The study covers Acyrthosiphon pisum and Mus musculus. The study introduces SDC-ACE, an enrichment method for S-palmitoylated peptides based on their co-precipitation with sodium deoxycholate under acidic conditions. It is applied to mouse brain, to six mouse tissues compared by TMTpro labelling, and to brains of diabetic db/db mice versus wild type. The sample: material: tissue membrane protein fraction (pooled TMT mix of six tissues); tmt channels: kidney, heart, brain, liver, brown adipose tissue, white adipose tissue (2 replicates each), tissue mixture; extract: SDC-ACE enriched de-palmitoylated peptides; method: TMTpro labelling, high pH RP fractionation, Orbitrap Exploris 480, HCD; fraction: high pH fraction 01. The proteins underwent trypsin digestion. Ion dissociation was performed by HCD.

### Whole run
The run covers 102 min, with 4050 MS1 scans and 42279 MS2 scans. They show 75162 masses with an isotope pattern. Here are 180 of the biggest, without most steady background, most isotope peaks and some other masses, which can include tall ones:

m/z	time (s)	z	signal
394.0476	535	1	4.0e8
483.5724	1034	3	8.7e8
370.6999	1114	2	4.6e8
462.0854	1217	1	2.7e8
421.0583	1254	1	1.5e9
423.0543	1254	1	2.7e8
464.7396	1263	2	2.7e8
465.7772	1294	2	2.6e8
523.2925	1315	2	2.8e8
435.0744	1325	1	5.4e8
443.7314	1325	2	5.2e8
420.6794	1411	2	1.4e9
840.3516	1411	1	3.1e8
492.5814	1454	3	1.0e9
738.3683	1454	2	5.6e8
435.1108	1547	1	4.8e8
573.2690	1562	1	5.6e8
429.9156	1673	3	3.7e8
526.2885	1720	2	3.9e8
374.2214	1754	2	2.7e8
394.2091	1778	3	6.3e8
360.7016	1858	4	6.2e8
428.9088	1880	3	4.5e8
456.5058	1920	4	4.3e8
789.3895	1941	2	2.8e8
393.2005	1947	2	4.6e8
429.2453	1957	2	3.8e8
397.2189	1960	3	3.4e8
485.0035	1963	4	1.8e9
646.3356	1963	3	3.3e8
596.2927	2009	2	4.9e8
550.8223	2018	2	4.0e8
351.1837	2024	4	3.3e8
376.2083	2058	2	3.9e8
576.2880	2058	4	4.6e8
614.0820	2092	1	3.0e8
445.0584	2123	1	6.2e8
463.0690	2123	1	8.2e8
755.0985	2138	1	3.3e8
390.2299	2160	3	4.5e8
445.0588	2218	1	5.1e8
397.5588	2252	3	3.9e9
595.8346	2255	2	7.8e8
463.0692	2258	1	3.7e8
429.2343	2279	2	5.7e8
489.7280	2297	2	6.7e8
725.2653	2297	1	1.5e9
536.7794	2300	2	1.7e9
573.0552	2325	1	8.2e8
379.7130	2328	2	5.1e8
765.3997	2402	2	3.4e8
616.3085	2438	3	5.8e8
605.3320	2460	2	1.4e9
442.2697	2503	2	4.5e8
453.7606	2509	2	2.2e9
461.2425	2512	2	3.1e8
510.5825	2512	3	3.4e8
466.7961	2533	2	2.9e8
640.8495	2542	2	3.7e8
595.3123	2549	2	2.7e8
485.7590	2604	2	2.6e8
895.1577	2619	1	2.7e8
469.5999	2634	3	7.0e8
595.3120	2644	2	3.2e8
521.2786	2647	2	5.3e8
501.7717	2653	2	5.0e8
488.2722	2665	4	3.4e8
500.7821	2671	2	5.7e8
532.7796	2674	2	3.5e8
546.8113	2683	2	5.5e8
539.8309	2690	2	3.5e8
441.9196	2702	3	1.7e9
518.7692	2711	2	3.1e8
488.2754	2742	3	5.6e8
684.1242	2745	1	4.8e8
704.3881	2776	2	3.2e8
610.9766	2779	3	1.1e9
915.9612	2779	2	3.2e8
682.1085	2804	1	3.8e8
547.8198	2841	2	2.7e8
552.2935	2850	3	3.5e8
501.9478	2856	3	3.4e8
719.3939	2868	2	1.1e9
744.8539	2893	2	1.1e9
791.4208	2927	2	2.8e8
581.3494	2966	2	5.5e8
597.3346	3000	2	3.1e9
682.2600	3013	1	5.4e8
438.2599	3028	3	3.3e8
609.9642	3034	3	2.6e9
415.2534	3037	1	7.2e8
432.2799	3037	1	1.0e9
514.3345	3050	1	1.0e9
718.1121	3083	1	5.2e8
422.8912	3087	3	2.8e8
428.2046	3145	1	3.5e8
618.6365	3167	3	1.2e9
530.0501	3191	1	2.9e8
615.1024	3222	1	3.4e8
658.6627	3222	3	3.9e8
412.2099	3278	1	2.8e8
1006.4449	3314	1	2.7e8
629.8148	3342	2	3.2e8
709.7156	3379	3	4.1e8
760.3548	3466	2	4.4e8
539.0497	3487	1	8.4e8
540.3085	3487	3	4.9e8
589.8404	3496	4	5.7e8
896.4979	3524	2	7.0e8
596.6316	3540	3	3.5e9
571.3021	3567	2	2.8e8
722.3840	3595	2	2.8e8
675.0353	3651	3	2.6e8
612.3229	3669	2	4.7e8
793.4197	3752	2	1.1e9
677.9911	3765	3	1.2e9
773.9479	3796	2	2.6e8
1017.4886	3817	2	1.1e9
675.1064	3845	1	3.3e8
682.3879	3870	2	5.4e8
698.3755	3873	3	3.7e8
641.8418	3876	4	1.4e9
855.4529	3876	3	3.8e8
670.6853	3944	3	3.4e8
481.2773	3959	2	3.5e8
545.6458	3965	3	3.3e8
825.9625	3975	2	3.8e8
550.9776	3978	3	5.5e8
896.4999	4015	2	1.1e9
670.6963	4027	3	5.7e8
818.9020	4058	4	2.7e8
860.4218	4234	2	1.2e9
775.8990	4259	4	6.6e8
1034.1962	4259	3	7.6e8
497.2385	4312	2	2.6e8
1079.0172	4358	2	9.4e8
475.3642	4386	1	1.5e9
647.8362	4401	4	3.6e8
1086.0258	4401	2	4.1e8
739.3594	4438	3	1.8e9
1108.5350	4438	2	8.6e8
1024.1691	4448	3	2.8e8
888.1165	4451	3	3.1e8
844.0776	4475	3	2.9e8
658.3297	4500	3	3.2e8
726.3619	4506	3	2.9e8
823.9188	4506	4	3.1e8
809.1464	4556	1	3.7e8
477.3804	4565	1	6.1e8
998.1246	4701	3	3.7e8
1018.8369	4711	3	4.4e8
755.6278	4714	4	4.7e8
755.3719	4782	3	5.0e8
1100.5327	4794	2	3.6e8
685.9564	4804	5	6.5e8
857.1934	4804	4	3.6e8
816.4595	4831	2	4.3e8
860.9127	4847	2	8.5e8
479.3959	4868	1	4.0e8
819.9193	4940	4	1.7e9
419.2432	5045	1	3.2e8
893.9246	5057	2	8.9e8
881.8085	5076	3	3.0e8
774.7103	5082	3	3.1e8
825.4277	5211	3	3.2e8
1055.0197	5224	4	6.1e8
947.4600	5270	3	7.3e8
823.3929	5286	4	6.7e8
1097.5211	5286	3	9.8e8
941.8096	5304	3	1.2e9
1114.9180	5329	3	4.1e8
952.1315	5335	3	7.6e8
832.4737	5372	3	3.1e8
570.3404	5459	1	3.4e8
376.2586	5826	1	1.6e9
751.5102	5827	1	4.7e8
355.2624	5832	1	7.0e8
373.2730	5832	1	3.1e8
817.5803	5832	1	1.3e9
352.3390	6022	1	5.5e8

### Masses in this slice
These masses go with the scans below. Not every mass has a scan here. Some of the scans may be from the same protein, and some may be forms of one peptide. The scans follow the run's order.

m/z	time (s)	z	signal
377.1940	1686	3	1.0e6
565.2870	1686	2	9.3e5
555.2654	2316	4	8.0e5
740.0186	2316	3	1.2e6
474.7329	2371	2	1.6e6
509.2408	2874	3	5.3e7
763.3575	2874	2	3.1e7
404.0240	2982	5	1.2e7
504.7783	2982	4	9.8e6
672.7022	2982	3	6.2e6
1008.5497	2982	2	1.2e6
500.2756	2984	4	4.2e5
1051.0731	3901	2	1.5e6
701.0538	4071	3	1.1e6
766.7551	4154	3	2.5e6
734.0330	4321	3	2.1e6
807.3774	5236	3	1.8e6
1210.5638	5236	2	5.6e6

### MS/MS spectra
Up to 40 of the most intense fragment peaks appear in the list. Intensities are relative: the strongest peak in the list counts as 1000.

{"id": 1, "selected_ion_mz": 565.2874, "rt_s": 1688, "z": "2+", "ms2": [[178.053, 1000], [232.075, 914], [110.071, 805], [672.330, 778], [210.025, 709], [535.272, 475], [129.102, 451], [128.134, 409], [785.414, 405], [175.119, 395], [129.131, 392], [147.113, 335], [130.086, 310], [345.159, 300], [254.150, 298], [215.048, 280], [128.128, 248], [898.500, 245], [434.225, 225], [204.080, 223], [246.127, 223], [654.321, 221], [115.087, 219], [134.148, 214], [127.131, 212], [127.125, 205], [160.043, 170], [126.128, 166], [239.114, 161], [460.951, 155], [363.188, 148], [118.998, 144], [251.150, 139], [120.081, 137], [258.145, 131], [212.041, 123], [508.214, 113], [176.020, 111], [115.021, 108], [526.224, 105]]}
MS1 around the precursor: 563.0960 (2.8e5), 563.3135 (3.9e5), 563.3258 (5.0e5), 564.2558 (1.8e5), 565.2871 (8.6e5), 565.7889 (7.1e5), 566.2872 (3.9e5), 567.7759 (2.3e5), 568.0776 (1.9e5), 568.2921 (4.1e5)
Leading candidate: AC(cam)LIHTASEK (99%)
Protein: Zinc transporter ZIP6 (Slc39a6, Q8C145)
Fragment matches:
| m/z | ion |
|---|---|
| 110.071 | imm H |
| 129.102 | y(1)-18 |
| 130.086 | y(1)-17 |
| 147.113 | y(1) |
| 204.080 | a(2) |
| 232.075 | b(2) |
| 239.114 | int(HT) |
| 251.150 | int(IH) |
| 258.145 | y(2)-18 |
| 345.159 | b(3) |
| 363.188 | y(3) |
| 434.225 | y(4) |
| 535.272 | y(5) |
| 654.321 | y(6)-18 |
| 672.330 | y(6) |
| 785.414 | y(7) |
| 898.500 | y(8) |

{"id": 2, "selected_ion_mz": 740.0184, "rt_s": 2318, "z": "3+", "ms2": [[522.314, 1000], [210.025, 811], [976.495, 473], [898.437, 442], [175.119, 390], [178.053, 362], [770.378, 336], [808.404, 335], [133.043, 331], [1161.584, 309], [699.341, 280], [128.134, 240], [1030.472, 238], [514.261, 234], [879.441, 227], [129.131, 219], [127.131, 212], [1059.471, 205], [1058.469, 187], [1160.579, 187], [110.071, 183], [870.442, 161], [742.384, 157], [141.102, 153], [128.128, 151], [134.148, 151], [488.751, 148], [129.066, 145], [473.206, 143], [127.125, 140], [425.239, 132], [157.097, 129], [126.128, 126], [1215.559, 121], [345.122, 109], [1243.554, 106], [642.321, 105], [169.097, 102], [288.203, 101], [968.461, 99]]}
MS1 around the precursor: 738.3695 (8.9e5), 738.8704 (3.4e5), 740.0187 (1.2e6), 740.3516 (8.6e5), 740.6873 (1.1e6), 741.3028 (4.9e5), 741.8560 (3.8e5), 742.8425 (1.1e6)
Leading candidate: RLEDQGAQC(cam)PSPAGGGDPLHR (99%)
Protein: Polycystin-2 (Pkd2, O35245)
Fragment matches:
| m/z | ion |
|---|---|
| 110.071 | imm H |
| 129.066 | int(GA) |
| 133.043 | imm C(cam) |
| 141.102 | int(PA-28) |
| 169.097 | int(PA) |
| 175.119 | y(1) |
| 345.122 | int(C(cam)PS) |
| 488.751 | y(10)^2 |
| 514.261 | b(4) |
| 522.314 | y(4) |
| 642.321 | b(5) |
| 699.341 | b(6) |
| 742.384 | a(7) |
| 770.378 | b(7) |
| 808.404 | y(8) |
| 870.442 | a(8) |
| 879.441 | y(9) |
| 898.437 | b(8) |
| 976.495 | y(10) |
| 1030.472 | a(9) |
| 1058.469 | b(9) |
| 1059.471 | b(9) isotope |
| 1160.579 | y(12) |

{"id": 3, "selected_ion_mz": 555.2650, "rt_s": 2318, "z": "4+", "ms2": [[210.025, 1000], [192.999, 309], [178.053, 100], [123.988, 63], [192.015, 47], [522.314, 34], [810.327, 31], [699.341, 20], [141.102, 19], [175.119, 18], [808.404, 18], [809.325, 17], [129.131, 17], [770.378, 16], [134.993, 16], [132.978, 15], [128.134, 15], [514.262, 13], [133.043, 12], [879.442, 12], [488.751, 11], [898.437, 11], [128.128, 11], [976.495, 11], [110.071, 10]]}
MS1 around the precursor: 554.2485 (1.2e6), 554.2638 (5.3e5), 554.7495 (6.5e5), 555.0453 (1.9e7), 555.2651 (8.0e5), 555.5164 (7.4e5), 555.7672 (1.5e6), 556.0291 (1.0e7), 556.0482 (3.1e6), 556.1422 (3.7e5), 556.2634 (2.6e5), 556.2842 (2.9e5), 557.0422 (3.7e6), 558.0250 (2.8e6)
Same neutral mass as scan 2, at another charge and at about the same time. Recurring here: that scan's b(7), b(8), y(1), y(4), y(8), y(9), y(10) and y(10)^2.
Leading candidate: RLEDQGAQC(cam)PSPAGGGDPLHR (90%)
Protein: Polycystin-2 (Pkd2, O35245)
Fragment matches:
| m/z | ion |
|---|---|
| 110.071 | imm H |
| 133.043 | imm C(cam) |
| 175.119 | y(1) |
| 488.751 | y(10)^2 |
| 514.262 | b(4) |
| 522.314 | y(4) |
| 699.341 | b(6) |
| 770.378 | b(7) |
| 808.404 | y(8) |
| 879.442 | y(9) |
| 898.437 | b(8) |
| 976.495 | y(10) |

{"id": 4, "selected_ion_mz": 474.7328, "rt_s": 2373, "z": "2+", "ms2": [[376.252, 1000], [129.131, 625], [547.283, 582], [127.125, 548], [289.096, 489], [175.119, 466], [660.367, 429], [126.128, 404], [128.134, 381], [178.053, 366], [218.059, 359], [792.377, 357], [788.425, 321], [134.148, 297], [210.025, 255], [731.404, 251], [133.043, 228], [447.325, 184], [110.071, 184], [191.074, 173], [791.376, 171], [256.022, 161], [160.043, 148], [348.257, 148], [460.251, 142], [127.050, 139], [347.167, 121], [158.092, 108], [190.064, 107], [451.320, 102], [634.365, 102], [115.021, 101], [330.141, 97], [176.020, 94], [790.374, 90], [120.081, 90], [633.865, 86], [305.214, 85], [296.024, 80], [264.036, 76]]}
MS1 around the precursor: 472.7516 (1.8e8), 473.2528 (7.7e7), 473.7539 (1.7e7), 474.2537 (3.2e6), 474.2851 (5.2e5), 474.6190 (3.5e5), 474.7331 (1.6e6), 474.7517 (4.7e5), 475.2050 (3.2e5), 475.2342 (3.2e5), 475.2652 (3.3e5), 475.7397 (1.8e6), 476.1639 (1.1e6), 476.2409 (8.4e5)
Leading candidate: C(cam)GALSIGDR (99%)
Protein: Amyloid-beta A4 precursor protein-binding family A member 3 (Apba3, O88888)
Fragment matches:
| m/z | ion |
|---|---|
| 133.043 | a(1) |
| 158.092 | y(1)-17 |
| 175.119 | y(1) |
| 190.064 | a(2) |
| 218.059 | b(2) |
| 289.096 | b(3) |
| 330.141 | y(3)-17 |
| 347.167 | y(3) |
| 460.251 | y(4) |
| 547.283 | y(5) |
| 660.367 | y(6) |
| 731.404 | y(7) |
| 788.425 | y(8) |

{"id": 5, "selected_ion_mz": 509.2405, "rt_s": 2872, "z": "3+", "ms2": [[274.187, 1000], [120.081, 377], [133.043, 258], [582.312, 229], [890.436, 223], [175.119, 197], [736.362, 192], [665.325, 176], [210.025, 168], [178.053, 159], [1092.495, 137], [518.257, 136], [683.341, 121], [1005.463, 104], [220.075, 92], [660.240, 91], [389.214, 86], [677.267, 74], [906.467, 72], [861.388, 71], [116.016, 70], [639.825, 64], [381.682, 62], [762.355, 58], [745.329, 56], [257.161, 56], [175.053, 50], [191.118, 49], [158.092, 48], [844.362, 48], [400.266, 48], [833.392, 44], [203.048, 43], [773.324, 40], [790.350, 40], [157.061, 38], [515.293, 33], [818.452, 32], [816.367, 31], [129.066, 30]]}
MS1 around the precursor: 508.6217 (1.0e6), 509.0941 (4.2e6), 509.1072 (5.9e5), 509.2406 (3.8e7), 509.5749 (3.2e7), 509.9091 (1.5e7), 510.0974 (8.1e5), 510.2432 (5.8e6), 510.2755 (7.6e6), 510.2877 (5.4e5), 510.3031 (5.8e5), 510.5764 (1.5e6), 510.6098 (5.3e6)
Leading candidate: C(cam)SDTRGIAFEDVR (99%)
Protein: Medium-chain specific acyl-CoA dehydrogenase, mitochondrial (Acadm, P45952)
Fragment matches:
| m/z | ion |
|---|---|
| 120.081 | imm F |
| 133.043 | a(1) |
| 158.092 | y(1)-17 |
| 175.119 | y(1) |
| 220.075 | a(2) |
| 257.161 | y(2)-17 |
| 274.187 | y(2) |
| 389.214 | y(3) |
| 518.257 | y(4) |
| 582.312 | y(10)^2 |
| 639.825 | y(11)^2 |
| 660.240 | b(6)-17 |
| 665.325 | y(5) |
| 677.267 | b(6) |
| 683.341 | y(12)^2 |
| 736.362 | y(6) |
| 762.355 | a(7) |
| 773.324 | b(7)-17 |
| 790.350 | b(7) |
| 833.392 | a(8) |
| 844.362 | b(8)-17 |
| 861.388 | b(8) |
| 906.467 | y(8) |

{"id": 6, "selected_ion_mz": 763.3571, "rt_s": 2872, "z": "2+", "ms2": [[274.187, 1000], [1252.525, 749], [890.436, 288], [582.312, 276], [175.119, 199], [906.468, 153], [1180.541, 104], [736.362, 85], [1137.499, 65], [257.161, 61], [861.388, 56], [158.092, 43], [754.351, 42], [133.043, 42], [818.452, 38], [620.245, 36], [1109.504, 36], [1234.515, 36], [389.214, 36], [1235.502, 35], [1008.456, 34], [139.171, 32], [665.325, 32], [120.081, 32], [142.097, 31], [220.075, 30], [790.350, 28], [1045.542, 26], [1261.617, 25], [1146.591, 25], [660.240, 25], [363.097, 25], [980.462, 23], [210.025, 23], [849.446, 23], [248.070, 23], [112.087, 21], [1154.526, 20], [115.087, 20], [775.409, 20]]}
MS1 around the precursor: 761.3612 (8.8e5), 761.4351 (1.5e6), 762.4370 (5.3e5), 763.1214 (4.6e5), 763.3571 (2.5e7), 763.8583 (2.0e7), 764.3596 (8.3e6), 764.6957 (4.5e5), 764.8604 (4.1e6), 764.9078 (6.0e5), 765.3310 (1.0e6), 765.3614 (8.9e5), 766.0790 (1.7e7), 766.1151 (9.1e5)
Same neutral mass as scan 5, in a different charge state and at about the same time. Recurring here: that scan's b(8), y(1), y(2), y(3), y(5), y(6), y(8) and y(10)^2.
Leading candidate: C(cam)SDTRGIAFEDVR (99%)
Protein: Medium-chain specific acyl-CoA dehydrogenase, mitochondrial (Acadm, P45952)
Fragment matches:
| m/z | ion |
|---|---|
| 112.087 | imm R-17 |
| 120.081 | imm F |
| 133.043 | a(1) |
| 158.092 | y(1)-17 |
| 175.119 | y(1) |
| 220.075 | a(2) |
| 248.070 | b(2) |
| 257.161 | y(2)-17 |
| 274.187 | y(2) |
| 363.097 | b(3) |
| 389.214 | y(3) |
| 582.312 | y(10)^2 |
| 620.245 | b(5) |
| 660.240 | b(6)-17 |
| 665.325 | y(5) |
| 736.362 | y(6) |
| 754.351 | prec-18^2 |
| 790.350 | b(7) |
| 849.446 | y(7) |
| 861.388 | b(8) |
| 906.468 | y(8) |
| 980.462 | a(9) |
| 1008.456 | b(9) |
| 1045.542 | y(9)-17 |
| 1109.504 | a(10) |
| 1137.499 | b(10) |
| 1146.591 | y(10)-17 |
| 1234.515 | b(11)-18 |
| 1235.502 | b(11)-17 |
| 1252.525 | b(11) |
| 1261.617 | y(11)-17 |

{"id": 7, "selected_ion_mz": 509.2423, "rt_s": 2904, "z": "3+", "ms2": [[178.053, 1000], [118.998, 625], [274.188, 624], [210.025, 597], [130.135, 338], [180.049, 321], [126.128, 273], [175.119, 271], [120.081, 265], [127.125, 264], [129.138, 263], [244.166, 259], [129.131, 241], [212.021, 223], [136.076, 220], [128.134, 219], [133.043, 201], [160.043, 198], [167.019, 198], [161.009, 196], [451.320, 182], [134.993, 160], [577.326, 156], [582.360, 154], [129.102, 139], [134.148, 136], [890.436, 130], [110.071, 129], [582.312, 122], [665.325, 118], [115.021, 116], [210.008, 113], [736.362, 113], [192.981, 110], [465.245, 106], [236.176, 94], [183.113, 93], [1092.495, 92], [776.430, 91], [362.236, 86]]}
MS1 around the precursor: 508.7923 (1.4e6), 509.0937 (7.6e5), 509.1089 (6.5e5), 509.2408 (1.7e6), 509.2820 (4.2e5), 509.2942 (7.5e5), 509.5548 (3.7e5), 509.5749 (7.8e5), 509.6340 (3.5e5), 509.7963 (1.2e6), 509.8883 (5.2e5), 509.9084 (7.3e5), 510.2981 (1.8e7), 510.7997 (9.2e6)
The same precursor as scan 5. Shared peaks include that scan's y(1), y(2), y(5), y(6) and y(10)^2.
Leading candidate: C(cam)SDTRGIAFEDVR (90%)
Protein: Medium-chain specific acyl-CoA dehydrogenase, mitochondrial (Acadm, P45952)
Fragment matches:
| m/z | ion |
|---|---|
| 120.081 | imm F |
| 133.043 | a(1) |
| 175.119 | y(1) |
| 274.188 | y(2) |
| 582.312 | y(10)^2 |
| 665.325 | y(5) |
| 736.362 | y(6) |

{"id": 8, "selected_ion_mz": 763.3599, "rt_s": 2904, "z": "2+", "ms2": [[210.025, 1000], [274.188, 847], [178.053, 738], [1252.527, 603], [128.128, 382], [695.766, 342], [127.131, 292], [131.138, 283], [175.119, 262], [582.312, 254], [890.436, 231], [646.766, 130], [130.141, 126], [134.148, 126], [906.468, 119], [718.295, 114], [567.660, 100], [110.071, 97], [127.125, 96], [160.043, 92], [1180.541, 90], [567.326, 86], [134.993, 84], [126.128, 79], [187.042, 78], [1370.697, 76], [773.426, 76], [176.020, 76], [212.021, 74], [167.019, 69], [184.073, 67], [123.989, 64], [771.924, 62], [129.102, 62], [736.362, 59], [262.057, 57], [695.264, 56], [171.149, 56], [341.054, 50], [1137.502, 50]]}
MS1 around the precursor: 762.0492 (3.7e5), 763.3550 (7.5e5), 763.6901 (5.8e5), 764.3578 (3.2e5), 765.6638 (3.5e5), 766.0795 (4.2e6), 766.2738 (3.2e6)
Same neutral mass as scan 7, at another charge and at about the same time. The peaks in common include that scan's y(1), y(2), y(6) and y(10)^2.
Leading candidate: C(cam)SDTRGIAFEDVR (99%)
Protein: Medium-chain specific acyl-CoA dehydrogenase, mitochondrial (Acadm, P45952)
Fragment matches:
| m/z | ion |
|---|---|
| 175.119 | y(1) |
| 274.188 | y(2) |
| 582.312 | y(10)^2 |
| 736.362 | y(6) |
| 906.468 | y(8) |
| 1137.502 | b(10) |
| 1252.527 | b(11) |

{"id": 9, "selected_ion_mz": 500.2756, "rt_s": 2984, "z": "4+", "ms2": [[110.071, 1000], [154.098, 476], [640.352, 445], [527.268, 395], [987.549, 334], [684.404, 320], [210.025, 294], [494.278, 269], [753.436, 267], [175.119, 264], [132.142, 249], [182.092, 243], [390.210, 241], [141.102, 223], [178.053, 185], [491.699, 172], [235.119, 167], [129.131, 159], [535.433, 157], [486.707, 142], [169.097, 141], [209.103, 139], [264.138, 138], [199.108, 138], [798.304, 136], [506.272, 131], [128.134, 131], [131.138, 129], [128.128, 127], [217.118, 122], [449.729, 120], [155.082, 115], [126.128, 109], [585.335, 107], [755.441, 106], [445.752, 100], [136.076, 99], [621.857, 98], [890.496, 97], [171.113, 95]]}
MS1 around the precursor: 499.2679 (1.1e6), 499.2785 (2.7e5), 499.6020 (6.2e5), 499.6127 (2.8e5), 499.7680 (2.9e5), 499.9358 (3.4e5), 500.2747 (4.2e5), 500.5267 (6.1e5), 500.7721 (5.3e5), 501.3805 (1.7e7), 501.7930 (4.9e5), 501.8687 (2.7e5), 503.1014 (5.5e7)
Leading candidate: QAPAPT(-h2o)AHAALPHLLHASGR (35%)
Protein: Fatty acid synthase (Fasn, P19096), if the peptide is right
Fragment matches:
| m/z | ion |
|---|---|
| 110.071 | imm H |
| 141.102 | int(AP-28) |
| 155.082 | int(T(-h2o)A) |
| 169.097 | int(AP) |
| 175.119 | y(1) |
| 182.092 | b(2)-18 |
| 209.103 | int(AH) |
| 235.119 | int(PH) |
| 264.138 | y(5)^2 |
| 390.210 | y(4) |
| 445.752 | y(8)^2 |
| 449.729 | b(10)^2 |
| 494.278 | y(9)^2 |
| 506.272 | b(11)^2 |
| 527.268 | y(5) |
| 621.857 | y(12)^2 |
| 640.352 | y(6) |
| 753.436 | y(7) |
| 890.496 | y(8) |
| 987.549 | y(9) |

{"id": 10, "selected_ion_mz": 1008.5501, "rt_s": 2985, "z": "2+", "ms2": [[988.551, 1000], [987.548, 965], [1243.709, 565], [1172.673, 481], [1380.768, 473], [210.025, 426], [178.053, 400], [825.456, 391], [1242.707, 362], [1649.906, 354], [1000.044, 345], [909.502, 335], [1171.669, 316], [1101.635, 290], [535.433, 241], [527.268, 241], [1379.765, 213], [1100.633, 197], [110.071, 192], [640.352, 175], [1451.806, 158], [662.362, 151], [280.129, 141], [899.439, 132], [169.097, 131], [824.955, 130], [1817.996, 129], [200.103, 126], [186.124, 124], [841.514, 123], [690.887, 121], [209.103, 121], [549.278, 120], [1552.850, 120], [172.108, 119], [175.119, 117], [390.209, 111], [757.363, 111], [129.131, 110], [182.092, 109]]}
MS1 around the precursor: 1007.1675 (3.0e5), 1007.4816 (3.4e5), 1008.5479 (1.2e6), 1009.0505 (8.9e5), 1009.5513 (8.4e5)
Leading candidate: QAPAPTAHAALPHLLHASGR (99%)
Protein: Fatty acid synthase (Fasn, P19096)
Fragment matches:
| m/z | ion |
|---|---|
| 110.071 | imm H |
| 172.108 | a(2) |
| 175.119 | y(1) |
| 182.092 | b(2)-18 |
| 200.103 | b(2) |
| 280.129 | b(3)-17 |
| 390.209 | y(4) |
| 527.268 | y(5) |
| 549.278 | int(PTAHAA) |
| 640.352 | y(6) |
| 757.363 | b(8)-17 |
| 824.955 | y(16)^2 |
| 899.439 | b(10)-17 |
| 987.548 | y(9) |
| 988.551 | y(9) isotope |
| 1000.044 | prec-17^2 |
| 1100.633 | y(10) |
| 1171.669 | y(11) |
| 1242.707 | y(12) |
| 1379.765 | y(13) |

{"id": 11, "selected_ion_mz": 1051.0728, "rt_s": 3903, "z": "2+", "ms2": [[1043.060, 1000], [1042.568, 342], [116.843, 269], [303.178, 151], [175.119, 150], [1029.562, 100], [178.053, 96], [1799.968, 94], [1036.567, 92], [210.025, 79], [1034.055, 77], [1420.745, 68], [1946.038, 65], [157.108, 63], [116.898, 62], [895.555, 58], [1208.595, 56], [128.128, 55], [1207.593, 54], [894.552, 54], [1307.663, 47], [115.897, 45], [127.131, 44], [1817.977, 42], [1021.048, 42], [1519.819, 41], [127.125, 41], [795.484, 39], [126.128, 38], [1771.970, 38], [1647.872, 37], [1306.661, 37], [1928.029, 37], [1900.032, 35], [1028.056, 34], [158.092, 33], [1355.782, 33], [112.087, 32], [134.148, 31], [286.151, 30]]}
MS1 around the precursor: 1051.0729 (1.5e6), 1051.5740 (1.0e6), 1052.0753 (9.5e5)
Leading candidate: RQGIQVLVSTSNVSSLEGAR (60%)
Protein: Fatty acid synthase (Fasn, P19096), if the peptide is right
Fragment matches:
| m/z | ion |
|---|---|
| 112.087 | imm R-17 |
| 157.108 | y(1)-18 |
| 158.092 | y(1)-17 |
| 175.119 | y(1) |
| 286.151 | y(3)-17 |
| 303.178 | y(3) |
| 795.484 | b(7) |
| 894.552 | b(8) |
| 895.555 | b(8) isotope |
| 1042.568 | prec-17^2 |
| 1207.593 | y(12) |
| 1208.595 | y(12) isotope |
| 1306.661 | y(13) |
| 1307.663 | y(13) isotope |

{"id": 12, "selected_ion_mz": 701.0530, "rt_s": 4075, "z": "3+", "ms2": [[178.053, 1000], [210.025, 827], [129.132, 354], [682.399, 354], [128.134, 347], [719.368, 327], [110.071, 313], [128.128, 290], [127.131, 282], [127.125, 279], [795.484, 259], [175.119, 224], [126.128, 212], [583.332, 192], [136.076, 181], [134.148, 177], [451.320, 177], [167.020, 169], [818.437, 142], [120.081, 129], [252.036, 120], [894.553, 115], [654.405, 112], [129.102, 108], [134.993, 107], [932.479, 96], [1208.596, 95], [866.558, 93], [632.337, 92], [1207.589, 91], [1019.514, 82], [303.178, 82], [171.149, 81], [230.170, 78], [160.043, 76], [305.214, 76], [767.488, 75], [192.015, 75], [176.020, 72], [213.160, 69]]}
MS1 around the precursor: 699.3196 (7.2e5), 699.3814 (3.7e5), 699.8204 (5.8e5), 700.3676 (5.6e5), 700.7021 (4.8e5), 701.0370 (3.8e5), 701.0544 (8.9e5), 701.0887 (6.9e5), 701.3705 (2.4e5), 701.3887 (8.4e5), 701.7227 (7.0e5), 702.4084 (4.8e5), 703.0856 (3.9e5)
Leading candidate: RQGIQVLVSTSNVSSLEGAR (99%)
Protein: Fatty acid synthase (Fasn, P19096)
Fragment matches:
| m/z | ion |
|---|---|
| 175.119 | y(1) |
| 303.178 | y(3) |
| 583.332 | b(5) |
| 632.337 | y(6) |
| 654.405 | a(6) |
| 682.399 | b(6) |
| 719.368 | y(7) |
| 767.488 | a(7) |
| 795.484 | b(7) |
| 818.437 | y(8) |
| 866.558 | a(8) |
| 894.553 | b(8) |
| 932.479 | y(9) |
| 1019.514 | y(10) |
| 1207.589 | y(12) |
| 1208.596 | y(12) isotope |

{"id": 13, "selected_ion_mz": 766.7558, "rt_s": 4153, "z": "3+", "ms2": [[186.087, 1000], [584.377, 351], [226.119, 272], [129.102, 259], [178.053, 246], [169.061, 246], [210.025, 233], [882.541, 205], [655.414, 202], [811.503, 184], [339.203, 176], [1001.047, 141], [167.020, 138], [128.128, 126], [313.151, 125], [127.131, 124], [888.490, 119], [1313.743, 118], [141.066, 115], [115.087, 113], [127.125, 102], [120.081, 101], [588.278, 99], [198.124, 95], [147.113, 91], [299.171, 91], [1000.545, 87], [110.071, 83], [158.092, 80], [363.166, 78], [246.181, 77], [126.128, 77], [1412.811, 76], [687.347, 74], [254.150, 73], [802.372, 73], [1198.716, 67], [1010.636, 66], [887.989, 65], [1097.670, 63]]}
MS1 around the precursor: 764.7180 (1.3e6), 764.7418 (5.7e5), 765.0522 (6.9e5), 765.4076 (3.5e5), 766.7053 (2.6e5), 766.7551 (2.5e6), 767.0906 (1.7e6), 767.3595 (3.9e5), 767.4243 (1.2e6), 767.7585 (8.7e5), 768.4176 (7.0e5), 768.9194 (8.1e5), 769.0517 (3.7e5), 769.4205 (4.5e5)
Leading candidate: ANLPQSFQVDTSKAGVAPLQVK (99%)
Protein: Filamin-A (Flna, Q8BTM8)
Fragment matches:
| m/z | ion |
|---|---|
| 120.081 | imm F |
| 129.102 | y(1)-18 |
| 147.113 | y(1) |
| 158.092 | a(2) |
| 169.061 | b(2)-17 |
| 186.087 | b(2) |
| 198.124 | int(PQ-28) |
| 226.119 | int(PQ) |
| 246.181 | y(2) |
| 299.171 | b(3) |
| 313.151 | int(PQS) |
| 339.203 | int(LPQ) |
| 363.166 | int(QSF) |
| 584.377 | y(5) |
| 588.278 | int(PQSFQ) |
| 655.414 | y(6) |
| 687.347 | int(PQSFQV) |
| 811.503 | y(8) |
| 882.541 | y(9) |
| 887.989 | y(17)^2 |
| 888.490 | y(17)^2 isotope |
| 1000.545 | y(19)^2 |
| 1001.047 | y(19)^2 isotope |
| 1010.636 | y(10) |
| 1097.670 | y(11) |
| 1198.716 | y(12) |
| 1313.743 | y(13) |
| 1412.811 | y(14) |

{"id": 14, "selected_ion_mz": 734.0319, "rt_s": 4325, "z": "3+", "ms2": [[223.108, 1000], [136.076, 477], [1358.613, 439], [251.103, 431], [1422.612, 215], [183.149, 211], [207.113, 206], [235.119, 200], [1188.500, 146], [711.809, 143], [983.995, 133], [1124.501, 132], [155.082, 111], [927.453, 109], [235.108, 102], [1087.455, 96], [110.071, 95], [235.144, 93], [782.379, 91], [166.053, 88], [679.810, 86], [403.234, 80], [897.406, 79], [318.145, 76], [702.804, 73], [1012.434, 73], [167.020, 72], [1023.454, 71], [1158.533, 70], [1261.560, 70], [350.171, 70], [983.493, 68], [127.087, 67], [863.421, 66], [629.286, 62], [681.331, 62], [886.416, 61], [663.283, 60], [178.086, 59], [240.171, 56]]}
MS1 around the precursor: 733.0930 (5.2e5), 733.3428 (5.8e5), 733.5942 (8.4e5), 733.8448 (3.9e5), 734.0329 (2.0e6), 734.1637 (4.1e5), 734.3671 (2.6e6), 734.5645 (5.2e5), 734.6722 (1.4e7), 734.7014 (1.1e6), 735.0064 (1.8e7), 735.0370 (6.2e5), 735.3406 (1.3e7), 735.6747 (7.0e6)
Leading candidate: AYLQARFPQLDDTSFANSR (90%)
Protein: Fatty acid synthase (Fasn, P19096)
Fragment matches:
| m/z | ion |
|---|---|
| 136.076 | imm Y |
| 207.113 | a(2) |
| 235.108 | b(2) |
| 681.331 | y(6) |
| 782.379 | y(7) |
| 897.406 | y(8) |
| 983.493 | y(17)^2 |
| 983.995 | y(17)^2 isotope |
| 1012.434 | y(9) |

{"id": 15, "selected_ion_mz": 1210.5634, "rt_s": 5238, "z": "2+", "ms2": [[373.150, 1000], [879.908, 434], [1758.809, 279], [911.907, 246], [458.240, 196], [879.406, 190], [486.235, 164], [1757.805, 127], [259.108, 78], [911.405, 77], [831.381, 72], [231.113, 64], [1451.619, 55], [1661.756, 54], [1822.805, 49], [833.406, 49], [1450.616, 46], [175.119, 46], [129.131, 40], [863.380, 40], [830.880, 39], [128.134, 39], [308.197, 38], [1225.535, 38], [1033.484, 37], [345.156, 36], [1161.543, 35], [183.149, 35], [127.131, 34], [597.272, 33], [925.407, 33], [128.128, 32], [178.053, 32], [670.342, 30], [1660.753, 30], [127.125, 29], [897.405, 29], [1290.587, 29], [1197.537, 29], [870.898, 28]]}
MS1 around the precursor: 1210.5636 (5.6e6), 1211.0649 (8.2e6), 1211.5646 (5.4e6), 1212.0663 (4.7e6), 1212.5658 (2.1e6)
Leading candidate: (pyro)-QFNLIPPIC(cam)EQAEYHM(ox)FQR (90%)
Protein: Voltage-gated potassium channel subunit beta-2 (Kcnab2, P62482)
Fragment matches:
| m/z | ion |
|---|---|
| 175.119 | y(1) |
| 231.113 | a(2) |
| 259.108 | b(2) |
| 308.197 | int(IPP) |
| 345.156 | a(3) |
| 373.150 | b(3) |
| 458.240 | a(4) |
| 486.235 | b(4) |
| 597.272 | int(PPIC(cam)E) |
| 670.342 | y(5)-64 |
| 833.406 | y(6)-64 |
| 879.406 | y(14)-64^2 |
| 897.405 | y(6) |
| 911.405 | y(14)^2 |
| 1033.484 | y(8)-64 |
| 1161.543 | y(9)-64 |
| 1225.535 | y(9) |
| 1290.587 | y(10)-64 |
| 1450.616 | y(11)-64 |
| 1451.619 | y(11)-64 isotope |
| 1660.753 | y(13)-64 |
| 1661.756 | y(13)-64 isotope |
| 1757.805 | y(14)-64 |

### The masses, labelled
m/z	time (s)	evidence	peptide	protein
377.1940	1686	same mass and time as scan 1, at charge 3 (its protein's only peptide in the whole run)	AC(cam)LIHTASEK	Slc39a6 (rests on one peptide)
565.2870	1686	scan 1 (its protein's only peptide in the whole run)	AC(cam)LIHTASEK	Slc39a6 (rests on one peptide)
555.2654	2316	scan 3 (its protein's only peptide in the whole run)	RLEDQGAQC(cam)PSPAGGGDPLHR	Pkd2 (rests on one peptide)
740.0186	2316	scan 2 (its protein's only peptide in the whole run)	RLEDQGAQC(cam)PSPAGGGDPLHR	Pkd2 (rests on one peptide)
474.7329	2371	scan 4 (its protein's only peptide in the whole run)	C(cam)GALSIGDR	Apba3 (rests on one peptide)
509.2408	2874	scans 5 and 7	C(cam)SDTRGIAFEDVR	Acadm
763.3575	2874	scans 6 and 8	C(cam)SDTRGIAFEDVR	Acadm
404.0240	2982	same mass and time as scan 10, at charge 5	QAPAPTAHAALPHLLHASGR	Fasn
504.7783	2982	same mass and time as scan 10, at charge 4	QAPAPTAHAALPHLLHASGR	Fasn
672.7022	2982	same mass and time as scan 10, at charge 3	QAPAPTAHAALPHLLHASGR	Fasn
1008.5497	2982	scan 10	QAPAPTAHAALPHLLHASGR	Fasn
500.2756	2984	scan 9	QAPAPT(-h2o)AHAALPHLLHASGR (only a guess)	Fasn, if the peptide is right
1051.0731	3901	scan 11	RQGIQVLVSTSNVSSLEGAR (uncertain)	Fasn, if the peptide is right
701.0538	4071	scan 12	RQGIQVLVSTSNVSSLEGAR	Fasn
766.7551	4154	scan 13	ANLPQSFQVDTSKAGVAPLQVK	Flna
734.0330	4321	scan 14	AYLQARFPQLDDTSFANSR	Fasn
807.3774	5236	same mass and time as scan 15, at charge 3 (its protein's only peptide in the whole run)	(pyro)-QFNLIPPIC(cam)EQAEYHM(ox)FQR	Kcnab2 (rests on one peptide)
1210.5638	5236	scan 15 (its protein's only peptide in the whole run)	(pyro)-QFNLIPPIC(cam)EQAEYHM(ox)FQR	Kcnab2 (rests on one peptide)

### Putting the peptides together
- Scans 10, 12 and 14: 3 peptides of Fatty acid synthase (Fasn, P19096). These scans cover residues 410-429, 1699-1717 and 1927-1946 of its 2504 residues. Scans 9 and 11 may belong here too.